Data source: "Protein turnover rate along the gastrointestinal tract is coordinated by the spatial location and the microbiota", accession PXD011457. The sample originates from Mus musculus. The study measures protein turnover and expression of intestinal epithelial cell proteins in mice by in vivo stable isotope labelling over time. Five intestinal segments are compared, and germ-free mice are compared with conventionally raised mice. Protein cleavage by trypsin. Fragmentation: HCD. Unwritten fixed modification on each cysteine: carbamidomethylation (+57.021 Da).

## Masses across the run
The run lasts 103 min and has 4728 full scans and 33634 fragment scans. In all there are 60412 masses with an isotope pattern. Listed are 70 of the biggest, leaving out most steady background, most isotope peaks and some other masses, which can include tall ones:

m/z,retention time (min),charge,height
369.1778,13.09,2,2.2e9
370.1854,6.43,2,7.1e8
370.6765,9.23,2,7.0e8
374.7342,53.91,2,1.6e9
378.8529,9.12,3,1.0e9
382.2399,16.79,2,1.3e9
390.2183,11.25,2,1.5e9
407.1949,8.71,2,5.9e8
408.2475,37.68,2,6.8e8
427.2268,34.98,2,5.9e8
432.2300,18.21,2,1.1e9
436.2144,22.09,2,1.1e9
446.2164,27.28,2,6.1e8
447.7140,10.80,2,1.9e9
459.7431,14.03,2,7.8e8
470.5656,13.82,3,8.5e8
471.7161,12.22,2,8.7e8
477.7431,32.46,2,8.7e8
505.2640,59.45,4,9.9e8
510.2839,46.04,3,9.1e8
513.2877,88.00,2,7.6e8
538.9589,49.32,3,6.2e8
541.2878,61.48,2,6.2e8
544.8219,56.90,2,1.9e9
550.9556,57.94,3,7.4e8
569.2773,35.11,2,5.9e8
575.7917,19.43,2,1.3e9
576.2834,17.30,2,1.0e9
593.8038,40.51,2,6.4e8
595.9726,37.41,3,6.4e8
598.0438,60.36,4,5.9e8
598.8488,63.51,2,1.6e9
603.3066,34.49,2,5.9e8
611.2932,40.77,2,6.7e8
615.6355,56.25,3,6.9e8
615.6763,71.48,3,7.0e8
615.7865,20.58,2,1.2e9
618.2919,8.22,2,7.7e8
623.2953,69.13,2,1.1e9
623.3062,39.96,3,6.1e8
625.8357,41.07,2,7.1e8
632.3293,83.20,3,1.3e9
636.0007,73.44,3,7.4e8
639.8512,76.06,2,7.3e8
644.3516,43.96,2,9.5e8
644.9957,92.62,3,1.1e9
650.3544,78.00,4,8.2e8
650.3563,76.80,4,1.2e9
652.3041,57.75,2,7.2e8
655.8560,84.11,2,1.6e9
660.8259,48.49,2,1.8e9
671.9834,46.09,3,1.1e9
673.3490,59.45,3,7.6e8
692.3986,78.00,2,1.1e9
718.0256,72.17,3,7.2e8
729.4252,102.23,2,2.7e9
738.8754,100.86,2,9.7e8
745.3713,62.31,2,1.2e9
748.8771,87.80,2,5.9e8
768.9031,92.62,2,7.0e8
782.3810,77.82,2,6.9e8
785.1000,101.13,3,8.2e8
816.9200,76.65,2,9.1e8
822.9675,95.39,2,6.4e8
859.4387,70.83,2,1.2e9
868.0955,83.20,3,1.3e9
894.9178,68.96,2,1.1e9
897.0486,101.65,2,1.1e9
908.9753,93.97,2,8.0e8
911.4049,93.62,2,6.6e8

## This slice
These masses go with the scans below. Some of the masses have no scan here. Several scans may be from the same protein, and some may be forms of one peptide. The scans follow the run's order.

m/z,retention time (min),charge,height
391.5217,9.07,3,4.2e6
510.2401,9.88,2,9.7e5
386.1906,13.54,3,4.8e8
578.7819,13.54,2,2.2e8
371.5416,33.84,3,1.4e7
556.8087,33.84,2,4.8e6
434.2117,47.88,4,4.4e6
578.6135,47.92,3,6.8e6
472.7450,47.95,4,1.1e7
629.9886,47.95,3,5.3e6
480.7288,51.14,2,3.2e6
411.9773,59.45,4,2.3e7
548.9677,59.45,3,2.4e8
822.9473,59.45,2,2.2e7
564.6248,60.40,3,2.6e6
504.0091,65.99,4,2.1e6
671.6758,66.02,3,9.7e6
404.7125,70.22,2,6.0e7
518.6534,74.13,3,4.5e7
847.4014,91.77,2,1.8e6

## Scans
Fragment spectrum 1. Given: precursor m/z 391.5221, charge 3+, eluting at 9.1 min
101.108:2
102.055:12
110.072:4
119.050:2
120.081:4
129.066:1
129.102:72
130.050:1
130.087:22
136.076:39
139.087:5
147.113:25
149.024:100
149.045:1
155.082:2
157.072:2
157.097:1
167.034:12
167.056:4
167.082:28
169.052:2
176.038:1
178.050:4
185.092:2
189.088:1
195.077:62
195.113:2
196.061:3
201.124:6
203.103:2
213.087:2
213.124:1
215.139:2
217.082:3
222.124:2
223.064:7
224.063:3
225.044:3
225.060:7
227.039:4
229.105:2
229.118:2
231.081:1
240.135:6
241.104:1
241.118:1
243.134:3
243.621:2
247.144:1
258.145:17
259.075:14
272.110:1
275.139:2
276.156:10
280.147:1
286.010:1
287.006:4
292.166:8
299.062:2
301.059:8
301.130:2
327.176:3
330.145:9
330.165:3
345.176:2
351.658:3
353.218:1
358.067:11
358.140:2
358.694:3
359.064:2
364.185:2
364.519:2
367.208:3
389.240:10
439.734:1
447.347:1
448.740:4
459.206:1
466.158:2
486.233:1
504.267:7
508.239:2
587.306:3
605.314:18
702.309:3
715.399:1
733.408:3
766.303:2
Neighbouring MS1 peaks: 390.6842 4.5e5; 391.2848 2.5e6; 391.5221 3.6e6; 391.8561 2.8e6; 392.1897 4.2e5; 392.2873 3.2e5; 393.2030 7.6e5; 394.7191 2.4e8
Assigned peaks: 129.102 [y1-H2O], 136.076 [immonium Y], 147.113 [y1], 130.087 [y1-NH3], 605.314 [y5], 258.145 [y2-H2O], 259.075 [b2-H2O], 102.055 [a1], 389.240 [y3], 276.156 [y2], 504.267 [y4], 448.740 [y7++], 733.408 [y6], 330.165 [int(TDL)], 587.306 [y5-H2O], 367.208 [y6++], 358.694 [y6-NH3++], 345.176 [int(KTD)], 766.303 [b6-H2O], 213.087 [b2-CH4SO], 101.108 [immonium K], 508.239 [int(YKTD)], 459.206 [int(TDLE)], 715.399 [y6-H2O], 439.734 [y7-H2O++]
Proposed sequence: EM[Oxidation]YKTDLEK - 99%

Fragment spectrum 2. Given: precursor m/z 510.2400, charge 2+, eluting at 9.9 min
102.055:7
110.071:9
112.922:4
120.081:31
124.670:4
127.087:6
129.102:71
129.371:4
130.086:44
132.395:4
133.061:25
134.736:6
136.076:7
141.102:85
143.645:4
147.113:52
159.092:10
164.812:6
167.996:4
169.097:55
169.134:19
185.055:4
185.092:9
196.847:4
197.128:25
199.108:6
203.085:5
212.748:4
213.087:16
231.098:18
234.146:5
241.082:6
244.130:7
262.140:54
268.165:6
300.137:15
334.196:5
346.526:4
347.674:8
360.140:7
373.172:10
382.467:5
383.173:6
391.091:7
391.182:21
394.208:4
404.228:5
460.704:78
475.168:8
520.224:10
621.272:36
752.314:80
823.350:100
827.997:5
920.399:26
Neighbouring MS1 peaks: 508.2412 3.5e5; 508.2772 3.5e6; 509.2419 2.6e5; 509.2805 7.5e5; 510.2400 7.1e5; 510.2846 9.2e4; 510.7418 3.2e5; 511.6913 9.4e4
Assigned peaks: 823.350 [y7], 141.102 [int(PA-CO)], 752.314 [y6], 460.704 [y8++], 129.102 [y1-H2O], 169.097 [int(PA)], 262.140 [y2], 147.113 [y1], 130.086 [y1-NH3], 621.272 [y5], 920.399 [y8], 197.128 [b2], 391.182 [y3], 169.134 [a2], 231.098 [int(TE)], 213.087 [int(TE-H2O)], 300.137 [int(PAM)], 520.224 [y4], 373.172 [y3-H2O], 475.168 [int(TEED)], 102.055 [immonium E], 360.140 [int(TEE)], 244.130 [y2-H2O], 268.165 [b3], 203.085 [int(AM)]
Proposed sequence: VPAMTEEDK - 99%

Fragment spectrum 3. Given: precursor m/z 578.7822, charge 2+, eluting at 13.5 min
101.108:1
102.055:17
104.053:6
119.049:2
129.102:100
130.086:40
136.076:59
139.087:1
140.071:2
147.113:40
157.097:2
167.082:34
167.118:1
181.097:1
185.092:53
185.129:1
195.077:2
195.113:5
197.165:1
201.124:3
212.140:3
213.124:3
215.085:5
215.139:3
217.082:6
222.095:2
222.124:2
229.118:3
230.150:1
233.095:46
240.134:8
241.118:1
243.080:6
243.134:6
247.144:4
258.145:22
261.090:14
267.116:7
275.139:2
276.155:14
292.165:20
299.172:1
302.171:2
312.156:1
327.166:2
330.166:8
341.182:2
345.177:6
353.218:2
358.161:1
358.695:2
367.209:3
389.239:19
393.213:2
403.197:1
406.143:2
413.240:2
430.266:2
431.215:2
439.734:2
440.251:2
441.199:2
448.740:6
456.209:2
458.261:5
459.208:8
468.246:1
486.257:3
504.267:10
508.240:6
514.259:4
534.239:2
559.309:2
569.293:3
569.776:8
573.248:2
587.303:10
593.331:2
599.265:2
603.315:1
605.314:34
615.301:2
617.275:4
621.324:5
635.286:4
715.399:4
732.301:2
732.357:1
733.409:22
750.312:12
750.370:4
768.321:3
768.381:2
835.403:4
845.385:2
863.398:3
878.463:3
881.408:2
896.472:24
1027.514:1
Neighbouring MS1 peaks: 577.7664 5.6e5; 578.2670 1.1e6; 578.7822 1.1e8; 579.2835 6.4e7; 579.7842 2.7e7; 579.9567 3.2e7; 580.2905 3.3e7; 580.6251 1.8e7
Against scan 1, this peptide measures about 15.99 Da lighter. The peaks in common include scan 1's y1, y2, y3, y4, y5, y6, y6++ and y7++.
Assigned peaks: 129.102 [y1-H2O], 136.076 [immonium Y], 233.095 [a2], 147.113 [y1], 130.086 [y1-NH3], 605.314 [y5], 896.472 [y7], 258.145 [y2-H2O], 733.409 [y6], 292.165 [int(YK)], 389.239 [y3], 102.055 [a1], 261.090 [b2], 276.155 [y2], 750.312 [b6-H2O], 587.303 [y5-H2O], 504.267 [y4], 330.166 [int(TDL)], 569.776 [precursor-H2O++], 459.208 [int(TDLE)], 345.177 [int(KTD)], 243.080 [b2-H2O], 243.134 [int(LE)], 448.740 [y7++], 508.240 [int(YKTD)], 104.053 [immonium M], 217.082 [int(TD)], 458.261 [int(KTDL)], 715.399 [y6-H2O], 514.259 [y8++], 635.286 [b5-H2O], 486.257 [y4-H2O], 215.139 [int(LE-CO)], 212.140 [int(KT-H2O)], 201.124 [int(DL-CO)], 863.398 [b7-H2O], 367.209 [y6++], 229.118 [int(DL)], 878.463 [y7-H2O], 768.321 [b6], 327.166 [int(KTD-H2O)], 358.695 [y6-NH3++], 406.143 [b3-H2O], 534.239 [b4-H2O], 439.734 [y7-H2O++], 393.213 [int(YKT)], 881.408 [b7], 230.150 [int(KT)], 1027.514 [y8], 358.161 [int(DLE)], 101.108 [immonium K], 312.156 [int(TDL-H2O)]
Proposed sequence: EMYKTDLEK - 99%

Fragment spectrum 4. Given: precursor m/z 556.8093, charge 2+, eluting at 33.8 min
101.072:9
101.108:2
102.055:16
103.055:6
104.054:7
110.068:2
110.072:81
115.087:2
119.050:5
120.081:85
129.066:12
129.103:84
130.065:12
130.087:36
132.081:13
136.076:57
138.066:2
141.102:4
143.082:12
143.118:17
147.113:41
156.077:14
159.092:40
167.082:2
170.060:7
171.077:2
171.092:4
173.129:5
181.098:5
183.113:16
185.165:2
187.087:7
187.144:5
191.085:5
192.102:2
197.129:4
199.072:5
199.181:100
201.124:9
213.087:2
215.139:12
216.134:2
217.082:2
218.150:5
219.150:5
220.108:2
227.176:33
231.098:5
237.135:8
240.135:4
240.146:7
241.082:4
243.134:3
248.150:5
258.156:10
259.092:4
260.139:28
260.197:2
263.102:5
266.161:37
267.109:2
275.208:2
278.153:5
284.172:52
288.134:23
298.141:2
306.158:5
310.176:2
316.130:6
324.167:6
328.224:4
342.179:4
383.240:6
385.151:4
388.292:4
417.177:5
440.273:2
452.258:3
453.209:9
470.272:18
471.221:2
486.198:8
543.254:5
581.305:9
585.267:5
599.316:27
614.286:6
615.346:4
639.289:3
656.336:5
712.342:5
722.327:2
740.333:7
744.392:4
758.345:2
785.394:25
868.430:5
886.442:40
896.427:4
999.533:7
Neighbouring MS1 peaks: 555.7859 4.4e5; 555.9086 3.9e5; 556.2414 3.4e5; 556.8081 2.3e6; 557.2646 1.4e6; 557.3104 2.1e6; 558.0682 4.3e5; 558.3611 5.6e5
Assigned peaks: 199.181 [a2], 129.103 [y1-H2O], 110.072 [immonium H], 284.172 [y2], 147.113 [y1], 886.442 [y7], 159.092 [immonium W], 266.161 [y2-H2O], 130.087 [y1-NH3], 227.176 [b2], 260.139 [int(TW-CO)], 599.316 [y5], 785.394 [y6], 288.134 [int(TW)], 470.272 [y4], 102.055 [immonium E], 215.139 [int(LT)], 453.209 [int(ESVH)], 581.305 [y5-H2O], 237.135 [int(VH)], 999.533 [y8], 383.240 [y3], 316.130 [int(WE)], 324.167 [int(SVH)], 187.144 [int(LT-CO)], 417.177 [int(TWE)], 199.072 [int(ES-H2O)], 306.158 [int(SVH-H2O)], 868.430 [y7-H2O], 328.224 [b3], 197.129 [int(LT-H2O)], 452.258 [y4-H2O], 101.108 [immonium K], 217.082 [int(ES)]
Proposed sequence: LLTWESVHK - 99%

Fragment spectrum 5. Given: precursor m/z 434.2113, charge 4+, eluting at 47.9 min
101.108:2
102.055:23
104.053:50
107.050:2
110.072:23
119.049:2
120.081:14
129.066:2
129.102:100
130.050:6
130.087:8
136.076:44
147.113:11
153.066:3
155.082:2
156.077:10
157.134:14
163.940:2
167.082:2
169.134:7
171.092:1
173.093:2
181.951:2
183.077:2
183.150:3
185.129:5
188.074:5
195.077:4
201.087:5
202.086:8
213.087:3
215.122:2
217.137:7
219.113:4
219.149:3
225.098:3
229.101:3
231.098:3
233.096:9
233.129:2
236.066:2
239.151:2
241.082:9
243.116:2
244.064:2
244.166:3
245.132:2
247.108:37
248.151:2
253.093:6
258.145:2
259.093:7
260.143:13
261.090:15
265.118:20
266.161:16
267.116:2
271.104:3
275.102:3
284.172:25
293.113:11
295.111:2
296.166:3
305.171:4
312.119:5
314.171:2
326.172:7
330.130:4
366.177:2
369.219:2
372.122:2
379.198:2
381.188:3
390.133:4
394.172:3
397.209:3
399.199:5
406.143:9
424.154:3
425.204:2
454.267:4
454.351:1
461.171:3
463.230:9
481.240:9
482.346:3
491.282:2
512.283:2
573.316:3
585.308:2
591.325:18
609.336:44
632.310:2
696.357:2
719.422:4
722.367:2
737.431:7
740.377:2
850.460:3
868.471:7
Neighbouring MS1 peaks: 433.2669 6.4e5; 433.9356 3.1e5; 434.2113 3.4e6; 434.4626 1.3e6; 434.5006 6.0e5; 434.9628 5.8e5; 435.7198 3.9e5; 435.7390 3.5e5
Assigned peaks: 129.102 [y1-H2O], 104.053 [immonium M], 609.336 [y5], 136.076 [immonium Y], 284.172 [y2], 102.055 [a1], 110.072 [immonium H], 265.118 [a2], 591.325 [y10++], 266.161 [y2-H2O], 261.090 [int(ME)], 157.134 [int(AI-CO)], 260.143 [int(MK)], 147.113 [y1], 293.113 [b2], 481.240 [y12+++], 241.082 [int(EE-H2O)], 406.143 [b3-H2O], 463.230 [int(PLDH)], 233.096 [int(ME-CO)], 130.087 [y1-NH3], 737.431 [y6], 326.172 [int(PLD)], 868.471 [y7], 217.137 [int(IM-CO)], 259.093 [int(EE)], 253.093 [int(DH)], 399.199 [y3], 201.087 [int(EA)], 185.129 [int(AI)], 312.119 [int(EEA-H2O)], 454.267 [int(KPLD)], 390.133 [int(MEE)], 330.130 [int(EEA)], 305.171 [y5++], 719.422 [y6-H2O], 296.166 [y5-H2O++], 275.102 [b2-H2O], 231.098 [int(EE-CO)], 461.171 [int(MEEA)], 850.460 [y7-H2O], 381.188 [y3-H2O], 424.154 [b3], 225.098 [int(DH-CO)], 173.093 [int(EA-CO)], 512.283 [y4], 491.282 [y8++], 369.219 [y6++], 267.116 [int(YM-CO)], 245.132 [int(IM)], 183.077 [int(EA-H2O)], 366.177 [int(LDH)], 372.122 [int(MEE-H2O)], 101.108 [immonium K], 295.111 [int(YM)], 314.171 [int(EAI)]
Proposed sequence: EYMEEAIMKPLDHK - 99%

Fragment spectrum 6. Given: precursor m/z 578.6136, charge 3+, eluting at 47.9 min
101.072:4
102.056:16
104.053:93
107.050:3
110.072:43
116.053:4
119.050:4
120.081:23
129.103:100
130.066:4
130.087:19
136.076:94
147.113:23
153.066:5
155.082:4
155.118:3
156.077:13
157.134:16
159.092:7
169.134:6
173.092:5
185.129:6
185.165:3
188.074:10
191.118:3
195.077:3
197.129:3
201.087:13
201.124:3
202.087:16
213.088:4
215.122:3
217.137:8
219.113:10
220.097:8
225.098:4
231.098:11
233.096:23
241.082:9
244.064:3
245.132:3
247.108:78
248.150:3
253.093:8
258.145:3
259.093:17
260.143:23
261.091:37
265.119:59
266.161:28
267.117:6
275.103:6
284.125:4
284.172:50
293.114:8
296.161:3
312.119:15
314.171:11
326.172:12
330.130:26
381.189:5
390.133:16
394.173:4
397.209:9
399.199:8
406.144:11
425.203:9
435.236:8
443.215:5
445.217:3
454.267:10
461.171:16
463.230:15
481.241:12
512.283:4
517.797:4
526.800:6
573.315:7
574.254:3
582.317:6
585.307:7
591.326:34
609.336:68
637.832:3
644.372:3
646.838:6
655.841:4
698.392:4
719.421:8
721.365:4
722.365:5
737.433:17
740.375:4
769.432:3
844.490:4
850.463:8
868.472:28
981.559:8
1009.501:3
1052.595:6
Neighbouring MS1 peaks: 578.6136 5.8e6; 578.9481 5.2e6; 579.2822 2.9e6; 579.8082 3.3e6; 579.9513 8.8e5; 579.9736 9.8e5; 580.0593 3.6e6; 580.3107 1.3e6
The same neutral mass as scan 5, in a different charge state and at about the same time. The peaks in common include scan 5's y1, y2, y3, y4, y5, y6, y7 and y10++.
Assigned peaks: 129.103 [y1-H2O], 136.076 [immonium Y], 104.053 [immonium M], 609.336 [y5], 265.119 [a2], 284.172 [y2], 110.072 [immonium H], 261.091 [int(ME)], 591.326 [y10++], 868.472 [y7], 266.161 [y2-H2O], 330.130 [int(EEA)], 147.113 [y1], 233.096 [int(ME-CO)], 260.143 [int(MK)], 130.087 [y1-NH3], 737.433 [y6], 259.093 [int(EE)], 157.134 [int(AI-CO)], 390.133 [int(MEE)], 102.056 [a1], 461.171 [int(MEEA)], 312.119 [int(EEA-H2O)], 463.230 [int(PLDH)], 201.087 [int(EA)], 326.172 [int(PLD)], 406.144 [b3-H2O], 231.098 [int(EE-CO)], 314.171 [int(EAI)], 454.267 [int(KPLD)], 241.082 [int(EE-H2O)], 253.093 [int(DH)], 850.463 [y7-H2O], 399.199 [y3], 981.559 [y8], 293.114 [b2], 719.421 [y6-H2O], 217.137 [int(IM-CO)], 275.103 [b2-H2O], 1052.595 [y9], 185.129 [int(AI)], 526.800 [y9++], 646.838 [y11-H2O++], 582.317 [y10-H2O++], 443.215 [int(EEAI)], 173.092 [int(EA-CO)], 381.189 [y3-H2O], 721.365 [y12++], 225.098 [int(DH-CO)], 517.797 [y9-H2O++], 655.841 [y11++], 512.283 [y4], 245.132 [int(IM)], 296.161 [int(EAI-H2O)]
Proposed sequence: EYMEEAIMKPLDHK - 99%

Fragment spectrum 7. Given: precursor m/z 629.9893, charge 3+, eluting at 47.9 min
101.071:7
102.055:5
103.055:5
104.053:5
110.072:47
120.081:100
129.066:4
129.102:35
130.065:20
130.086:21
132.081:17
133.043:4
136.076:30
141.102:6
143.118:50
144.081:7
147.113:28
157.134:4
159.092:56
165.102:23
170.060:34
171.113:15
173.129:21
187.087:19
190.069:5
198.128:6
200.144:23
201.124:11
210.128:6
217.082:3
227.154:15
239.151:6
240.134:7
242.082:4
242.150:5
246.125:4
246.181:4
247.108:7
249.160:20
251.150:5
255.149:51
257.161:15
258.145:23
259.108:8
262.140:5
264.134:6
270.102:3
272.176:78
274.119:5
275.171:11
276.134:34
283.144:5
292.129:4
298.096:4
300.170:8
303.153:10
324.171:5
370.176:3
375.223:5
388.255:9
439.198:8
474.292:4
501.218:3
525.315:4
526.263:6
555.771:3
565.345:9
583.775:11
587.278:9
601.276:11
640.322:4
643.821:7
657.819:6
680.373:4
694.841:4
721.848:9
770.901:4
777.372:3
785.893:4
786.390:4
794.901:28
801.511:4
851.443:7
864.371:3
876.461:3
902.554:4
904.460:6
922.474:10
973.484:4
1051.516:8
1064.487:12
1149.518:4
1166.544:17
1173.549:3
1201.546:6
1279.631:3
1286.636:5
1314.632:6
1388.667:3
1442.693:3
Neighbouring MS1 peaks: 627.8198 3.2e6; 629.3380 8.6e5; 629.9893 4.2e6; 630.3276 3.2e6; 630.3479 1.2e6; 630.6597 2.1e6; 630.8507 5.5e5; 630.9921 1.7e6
Assigned peaks: 272.176 [a2], 159.092 [immonium W], 110.072 [immonium H], 129.102 [y1-H2O], 147.113 [y1], 794.901 [y13++], 258.145 [y2-NH3], 130.086 [y1-NH3], 257.161 [y2-H2O], 275.171 [y2], 388.255 [y3], 300.170 [b2], 851.443 [y14++], 101.071 [immonium Q], 102.055 [immonium E], 104.053 [immonium M], 786.390 [y13-NH3++], 525.315 [y4], 694.841 [y11++], 785.893 [y13-H2O++], 133.043 [immonium C(cam)], 1388.667 [y11]
Proposed sequence: WISIMTERSVCHLQK - 99%

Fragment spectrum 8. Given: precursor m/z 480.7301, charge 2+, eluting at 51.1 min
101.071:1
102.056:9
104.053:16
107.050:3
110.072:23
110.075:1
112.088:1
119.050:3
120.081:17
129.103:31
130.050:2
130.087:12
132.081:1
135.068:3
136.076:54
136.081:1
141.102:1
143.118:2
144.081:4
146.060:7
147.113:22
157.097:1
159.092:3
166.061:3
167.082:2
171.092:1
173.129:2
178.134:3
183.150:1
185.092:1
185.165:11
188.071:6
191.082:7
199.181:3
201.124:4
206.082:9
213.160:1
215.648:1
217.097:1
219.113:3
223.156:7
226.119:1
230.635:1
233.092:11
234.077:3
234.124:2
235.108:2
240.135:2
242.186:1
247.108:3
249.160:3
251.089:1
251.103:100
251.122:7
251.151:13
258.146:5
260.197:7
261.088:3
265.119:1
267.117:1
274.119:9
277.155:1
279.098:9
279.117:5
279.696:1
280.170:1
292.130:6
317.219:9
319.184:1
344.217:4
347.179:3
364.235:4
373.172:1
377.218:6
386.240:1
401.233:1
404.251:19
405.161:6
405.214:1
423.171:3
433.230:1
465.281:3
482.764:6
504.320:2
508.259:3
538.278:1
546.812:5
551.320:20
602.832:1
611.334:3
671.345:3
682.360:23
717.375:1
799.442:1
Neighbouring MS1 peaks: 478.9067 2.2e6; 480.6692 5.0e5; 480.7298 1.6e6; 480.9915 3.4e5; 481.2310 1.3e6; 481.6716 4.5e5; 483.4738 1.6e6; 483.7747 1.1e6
Assigned peaks: 251.103 [a2], 136.076 [immonium Y], 129.103 [y1-H2O], 682.360 [y6], 147.113 [y1], 551.320 [y5], 404.251 [y4], 120.081 [immonium F], 104.053 [immonium M], 130.087 [y1-NH3], 274.119 [int(FSG-H2O)], 317.219 [y3], 279.098 [b2], 251.122 [int(MF-CO)], 260.197 [y2], 292.130 [int(FSG)], 258.146 [int(SGL)], 279.117 [int(MF)], 261.088 [b2-H2O], 423.171 [int(MFSG)], 235.108 [int(FS)], 240.135 [int(SGL-H2O)], 217.097 [int(FS-H2O)], 242.186 [y2-H2O], 405.214 [int(FSGL)], 386.240 [y4-H2O]
Proposed sequence: DYMFSGLK - 99%

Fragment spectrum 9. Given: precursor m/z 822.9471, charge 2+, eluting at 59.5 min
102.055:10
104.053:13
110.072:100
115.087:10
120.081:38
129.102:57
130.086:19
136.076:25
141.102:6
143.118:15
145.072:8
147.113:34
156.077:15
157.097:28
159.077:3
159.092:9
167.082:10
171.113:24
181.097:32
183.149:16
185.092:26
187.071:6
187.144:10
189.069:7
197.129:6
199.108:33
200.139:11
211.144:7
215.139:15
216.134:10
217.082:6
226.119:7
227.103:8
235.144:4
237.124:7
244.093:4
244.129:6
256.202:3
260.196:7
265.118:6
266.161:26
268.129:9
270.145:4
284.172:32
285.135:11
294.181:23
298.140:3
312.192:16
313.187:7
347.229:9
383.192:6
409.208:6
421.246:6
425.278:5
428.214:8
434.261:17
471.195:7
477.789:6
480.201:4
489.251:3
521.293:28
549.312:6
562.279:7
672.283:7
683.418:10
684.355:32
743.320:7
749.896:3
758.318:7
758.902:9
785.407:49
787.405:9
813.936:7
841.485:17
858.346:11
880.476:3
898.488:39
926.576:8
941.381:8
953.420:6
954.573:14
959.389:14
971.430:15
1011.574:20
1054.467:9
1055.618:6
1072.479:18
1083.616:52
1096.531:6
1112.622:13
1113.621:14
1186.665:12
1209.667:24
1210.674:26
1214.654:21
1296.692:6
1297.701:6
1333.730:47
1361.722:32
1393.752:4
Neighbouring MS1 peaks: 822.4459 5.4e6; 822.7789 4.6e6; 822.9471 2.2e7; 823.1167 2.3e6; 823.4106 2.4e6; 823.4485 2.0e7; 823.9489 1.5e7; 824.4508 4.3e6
Assigned peaks: 110.072 [immonium H], 129.102 [y1-H2O], 1083.616 [b10], 1333.730 [a12], 120.081 [immonium F], 147.113 [y1], 284.172 [y2], 1361.722 [b12], 266.161 [y2-H2O], 1214.654 [b11], 130.086 [y1-NH3], 841.485 [b8], 954.573 [b9], 104.053 [immonium M], 1186.665 [a11], 200.139 [a2], 102.055 [immonium E], 683.418 [b6], 926.576 [a9], 813.936 [precursor-H2O++], 562.279 [y4], 1055.618 [a10], 477.789 [b9++], 421.246 [b8++], 749.896 [b13++]
Proposed sequence: NIRTVVTGIEMFHK - 98%

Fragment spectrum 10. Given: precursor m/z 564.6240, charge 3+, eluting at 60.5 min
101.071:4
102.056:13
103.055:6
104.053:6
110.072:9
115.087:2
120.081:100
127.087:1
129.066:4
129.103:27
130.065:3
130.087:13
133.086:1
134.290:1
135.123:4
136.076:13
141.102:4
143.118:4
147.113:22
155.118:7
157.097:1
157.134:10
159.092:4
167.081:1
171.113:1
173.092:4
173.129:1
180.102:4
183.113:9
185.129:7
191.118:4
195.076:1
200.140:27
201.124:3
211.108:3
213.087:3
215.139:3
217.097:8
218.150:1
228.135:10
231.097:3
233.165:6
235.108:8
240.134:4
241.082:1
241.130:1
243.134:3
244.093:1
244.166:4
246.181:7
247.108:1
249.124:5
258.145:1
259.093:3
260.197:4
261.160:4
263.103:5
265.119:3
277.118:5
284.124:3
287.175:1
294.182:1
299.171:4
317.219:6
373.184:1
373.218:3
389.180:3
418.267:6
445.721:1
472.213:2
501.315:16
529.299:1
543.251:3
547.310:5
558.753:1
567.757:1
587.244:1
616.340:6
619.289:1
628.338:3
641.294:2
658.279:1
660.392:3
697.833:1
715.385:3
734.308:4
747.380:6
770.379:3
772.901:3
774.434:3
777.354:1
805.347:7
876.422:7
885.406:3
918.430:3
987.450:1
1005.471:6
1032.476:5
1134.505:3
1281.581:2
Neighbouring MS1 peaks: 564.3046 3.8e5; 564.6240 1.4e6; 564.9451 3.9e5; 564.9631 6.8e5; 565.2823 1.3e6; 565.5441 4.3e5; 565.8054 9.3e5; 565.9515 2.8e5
Assigned peaks: 120.081 [immonium F], 129.103 [y1-H2O], 147.113 [y1], 130.087 [y1-NH3], 102.056 [immonium E], 235.108 [a2], 805.347 [b7], 246.181 [y2], 317.219 [y3], 418.267 [y4], 263.103 [b2], 547.310 [y5], 1032.476 [b9], 734.308 [b6], 299.171 [int(ALN)], 660.392 [y6], 918.430 [b8], 201.124 [y4-NH3++], 715.385 [y13++], 774.434 [y7], 772.901 [y14++], 472.213 [int(DAER)], 777.354 [a7], 529.299 [y5-H2O], 619.289 [b5]
Proposed sequence: FDAERDALNIETAVK - 99%

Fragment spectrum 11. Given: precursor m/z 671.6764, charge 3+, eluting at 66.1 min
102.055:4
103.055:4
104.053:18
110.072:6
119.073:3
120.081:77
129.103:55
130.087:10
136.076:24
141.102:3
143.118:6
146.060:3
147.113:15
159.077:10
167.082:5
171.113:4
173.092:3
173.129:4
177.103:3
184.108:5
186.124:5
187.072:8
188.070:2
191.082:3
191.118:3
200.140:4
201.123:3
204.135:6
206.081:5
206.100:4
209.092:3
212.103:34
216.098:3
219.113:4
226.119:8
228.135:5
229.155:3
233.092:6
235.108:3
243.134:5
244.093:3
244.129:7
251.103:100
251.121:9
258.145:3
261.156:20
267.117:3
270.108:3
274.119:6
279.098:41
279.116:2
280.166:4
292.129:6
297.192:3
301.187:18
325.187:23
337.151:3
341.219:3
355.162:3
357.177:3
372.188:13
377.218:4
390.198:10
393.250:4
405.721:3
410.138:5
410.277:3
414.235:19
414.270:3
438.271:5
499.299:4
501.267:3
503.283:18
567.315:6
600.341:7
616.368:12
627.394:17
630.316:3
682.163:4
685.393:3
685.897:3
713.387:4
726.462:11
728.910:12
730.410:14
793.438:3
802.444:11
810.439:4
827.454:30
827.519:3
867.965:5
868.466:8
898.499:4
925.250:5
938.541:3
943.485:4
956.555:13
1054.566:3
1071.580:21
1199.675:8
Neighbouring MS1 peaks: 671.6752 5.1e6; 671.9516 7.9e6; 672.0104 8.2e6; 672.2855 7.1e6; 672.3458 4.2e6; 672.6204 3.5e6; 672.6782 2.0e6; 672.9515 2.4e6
Assigned peaks: 251.103 [a2], 120.081 [immonium F], 129.103 [y1-H2O], 279.098 [b2], 136.076 [immonium Y], 1071.580 [y10], 414.235 [int(GLKD)], 104.053 [immonium M], 301.187 [y3], 627.394 [y6], 147.113 [y1], 956.555 [y9], 728.910 [y14++], 802.444 [y15++], 726.462 [y7], 130.087 [y1-NH3], 251.121 [int(MF-CO)], 868.466 [y16++ isotope], 1199.675 [y11], 600.341 [y11++], 244.129 [int(KD)], 274.119 [int(FSG-H2O)], 292.129 [int(FSG)], 143.118 [int(GL-CO)], 204.135 [y2], 410.138 [b3], 867.965 [y16++], 186.124 [y2-H2O], 173.129 [int(TV-CO)], 171.113 [int(GL)], 102.055 [immonium E], 685.897 [y13++ isotope], 793.438 [y15-H2O++], 258.145 [int(SGL)], 685.393 [y13++], 201.123 [int(TV)], 938.541 [y9-H2O], 235.108 [int(FS)], 414.270 [y4], 279.116 [int(MF)]
Proposed sequence: DYMFSGLKDETVGRLPGK - 99%

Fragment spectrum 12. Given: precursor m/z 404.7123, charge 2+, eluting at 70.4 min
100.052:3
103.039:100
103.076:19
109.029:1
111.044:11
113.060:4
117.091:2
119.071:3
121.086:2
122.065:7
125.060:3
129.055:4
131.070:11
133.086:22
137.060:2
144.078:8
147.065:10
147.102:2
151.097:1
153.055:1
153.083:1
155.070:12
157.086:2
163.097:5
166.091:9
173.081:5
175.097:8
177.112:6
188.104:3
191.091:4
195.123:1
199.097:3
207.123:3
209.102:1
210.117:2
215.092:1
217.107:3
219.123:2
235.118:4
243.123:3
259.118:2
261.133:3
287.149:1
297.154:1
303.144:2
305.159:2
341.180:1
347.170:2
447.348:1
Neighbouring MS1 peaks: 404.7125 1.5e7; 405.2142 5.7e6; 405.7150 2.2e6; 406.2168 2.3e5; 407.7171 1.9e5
Assigned peaks: 347.170 [b3]
Proposed sequence: KMSVMGR - 55%

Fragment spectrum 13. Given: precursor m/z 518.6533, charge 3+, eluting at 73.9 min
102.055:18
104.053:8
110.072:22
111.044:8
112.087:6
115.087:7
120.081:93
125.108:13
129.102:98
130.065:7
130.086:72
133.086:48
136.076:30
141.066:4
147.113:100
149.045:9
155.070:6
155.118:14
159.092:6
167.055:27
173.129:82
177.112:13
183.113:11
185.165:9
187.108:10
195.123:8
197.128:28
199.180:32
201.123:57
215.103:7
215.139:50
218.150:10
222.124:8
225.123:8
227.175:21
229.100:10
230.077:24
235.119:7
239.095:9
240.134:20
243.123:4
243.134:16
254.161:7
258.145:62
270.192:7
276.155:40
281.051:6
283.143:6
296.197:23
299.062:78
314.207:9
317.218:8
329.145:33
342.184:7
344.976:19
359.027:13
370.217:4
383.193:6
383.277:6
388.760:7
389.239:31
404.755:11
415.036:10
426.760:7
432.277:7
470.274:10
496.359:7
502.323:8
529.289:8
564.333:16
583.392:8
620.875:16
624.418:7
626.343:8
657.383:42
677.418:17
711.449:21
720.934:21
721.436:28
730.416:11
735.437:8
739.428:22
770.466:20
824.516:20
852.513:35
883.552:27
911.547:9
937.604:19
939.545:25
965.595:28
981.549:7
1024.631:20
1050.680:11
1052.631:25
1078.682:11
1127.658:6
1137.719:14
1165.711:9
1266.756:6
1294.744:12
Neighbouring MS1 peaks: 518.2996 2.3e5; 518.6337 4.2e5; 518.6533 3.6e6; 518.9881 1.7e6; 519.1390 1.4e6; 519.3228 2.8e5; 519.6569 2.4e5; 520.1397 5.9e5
Assigned peaks: 147.113 [y1], 129.102 [y1-H2O], 173.129 [a2], 130.086 [y1-NH3], 258.145 [y2-H2O], 201.123 [b2], 276.155 [y2], 389.239 [y3], 721.436 [y12++ isotope], 1052.631 [b9], 296.197 [b3-H2O], 720.934 [y12++], 1024.631 [a9], 102.055 [immonium E], 677.418 [y11++], 620.875 [y10++], 564.333 [y9++], 1137.719 [a10], 730.416 [y6], 183.113 [b2-H2O], 314.207 [b3], 1165.711 [b10], 502.323 [y4], 104.053 [immonium M], 195.123 [y3++], 342.184 [int(PMI)], 496.359 [int(LILR)], 383.277 [int(ILR)], 112.087 [immonium R-NH3], 1127.658 [y9]
Proposed sequence: LSLILRQPMILEK - 99%

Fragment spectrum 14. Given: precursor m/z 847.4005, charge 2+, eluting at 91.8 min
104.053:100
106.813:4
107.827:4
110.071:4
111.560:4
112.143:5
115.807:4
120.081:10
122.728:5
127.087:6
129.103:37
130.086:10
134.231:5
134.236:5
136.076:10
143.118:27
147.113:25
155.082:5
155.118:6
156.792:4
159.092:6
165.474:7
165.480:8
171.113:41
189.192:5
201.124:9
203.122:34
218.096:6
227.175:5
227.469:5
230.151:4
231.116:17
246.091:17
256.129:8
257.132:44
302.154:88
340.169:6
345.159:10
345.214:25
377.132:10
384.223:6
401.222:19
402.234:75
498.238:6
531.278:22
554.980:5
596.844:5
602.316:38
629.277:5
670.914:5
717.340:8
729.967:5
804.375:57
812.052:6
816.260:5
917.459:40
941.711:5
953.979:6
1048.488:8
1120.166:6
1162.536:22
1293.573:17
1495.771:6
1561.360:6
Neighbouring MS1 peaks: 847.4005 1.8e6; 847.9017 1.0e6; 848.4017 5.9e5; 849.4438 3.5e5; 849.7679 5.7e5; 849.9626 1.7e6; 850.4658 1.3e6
Assigned peaks: 104.053 [immonium M], 302.154 [b3], 402.234 [y4], 804.375 [y8], 171.113 [b2], 917.459 [y9], 602.316 [y6], 129.103 [y1-H2O], 203.122 [int(MV-CO)], 143.118 [a2], 345.214 [y3], 147.113 [y1], 1162.536 [y11], 531.278 [y5], 401.222 [b4], 1293.573 [y12], 231.116 [int(MV)], 246.091 [int(MN)], 345.159 [int(VMN)], 130.086 [y1-NH3], 377.132 [int(MNM)], 201.124 [int(IS)], 256.129 [int(GPT)], 717.340 [y7], 218.096 [int(MN-CO)], 127.087 [int(GP-CO)], 384.223 [y4-H2O], 155.082 [int(GP)], 629.277 [b6-NH3], 230.151 [y2-H2O]
Proposed sequence: GLMVMNMISDAEGPTK - 99%

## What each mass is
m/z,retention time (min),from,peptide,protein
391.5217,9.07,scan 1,EM[Oxidation]YKTDLEK,Anxa2
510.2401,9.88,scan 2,VPAMTEEDK,Tufm
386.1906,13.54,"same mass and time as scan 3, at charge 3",EMYKTDLEK,Anxa2
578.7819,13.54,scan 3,EMYKTDLEK,Anxa2
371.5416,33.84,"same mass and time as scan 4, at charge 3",LLTWESVHK,Trpm4
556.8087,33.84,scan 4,LLTWESVHK,Trpm4
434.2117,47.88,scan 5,EYMEEAIMKPLDHK,Pts
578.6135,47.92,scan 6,EYMEEAIMKPLDHK,Pts
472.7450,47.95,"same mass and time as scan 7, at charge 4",WISIMTERSVCHLQK,Anxa2
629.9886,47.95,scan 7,WISIMTERSVCHLQK,Anxa2
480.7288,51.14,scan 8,DYMFSGLK,Rp2
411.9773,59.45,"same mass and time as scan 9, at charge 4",NIRTVVTGIEMFHK,Tufm
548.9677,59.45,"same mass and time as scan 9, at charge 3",NIRTVVTGIEMFHK,Tufm
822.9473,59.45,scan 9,NIRTVVTGIEMFHK,Tufm
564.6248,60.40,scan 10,FDAERDALNIETAVK,Anxa2
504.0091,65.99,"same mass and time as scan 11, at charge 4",DYMFSGLKDETVGRLPGK,Rp2
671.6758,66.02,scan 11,DYMFSGLKDETVGRLPGK,Rp2
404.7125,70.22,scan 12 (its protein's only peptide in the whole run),KMSVMGR (uncertain),"Pogz, if the peptide is right (rests on one peptide)"
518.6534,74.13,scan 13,LSLILRQPMILEK,Tufm
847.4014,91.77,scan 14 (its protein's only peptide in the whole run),GLMVMNMISDAEGPTK,Meak7 (rests on one peptide)

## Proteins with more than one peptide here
- Scans 1, 3, 7 and 10: 3 peptides of Annexin A2 (Anxa2, P07356). These scans cover residues 33-47, 149-157 and 213-227 of its 339 residues.
- Scans 2, 9 and 13: 3 peptides of Elongation factor Tu, mitochondrial (Tufm, Q8BFR5). These scans cover residues 298-311, 406-418 and 439-447 of its 452 residues.
- Scans 8 and 11: 2 peptides of Protein XRP2 (Rp2, Q9EPK2). These scans cover residues 36-53 of its 347 residues.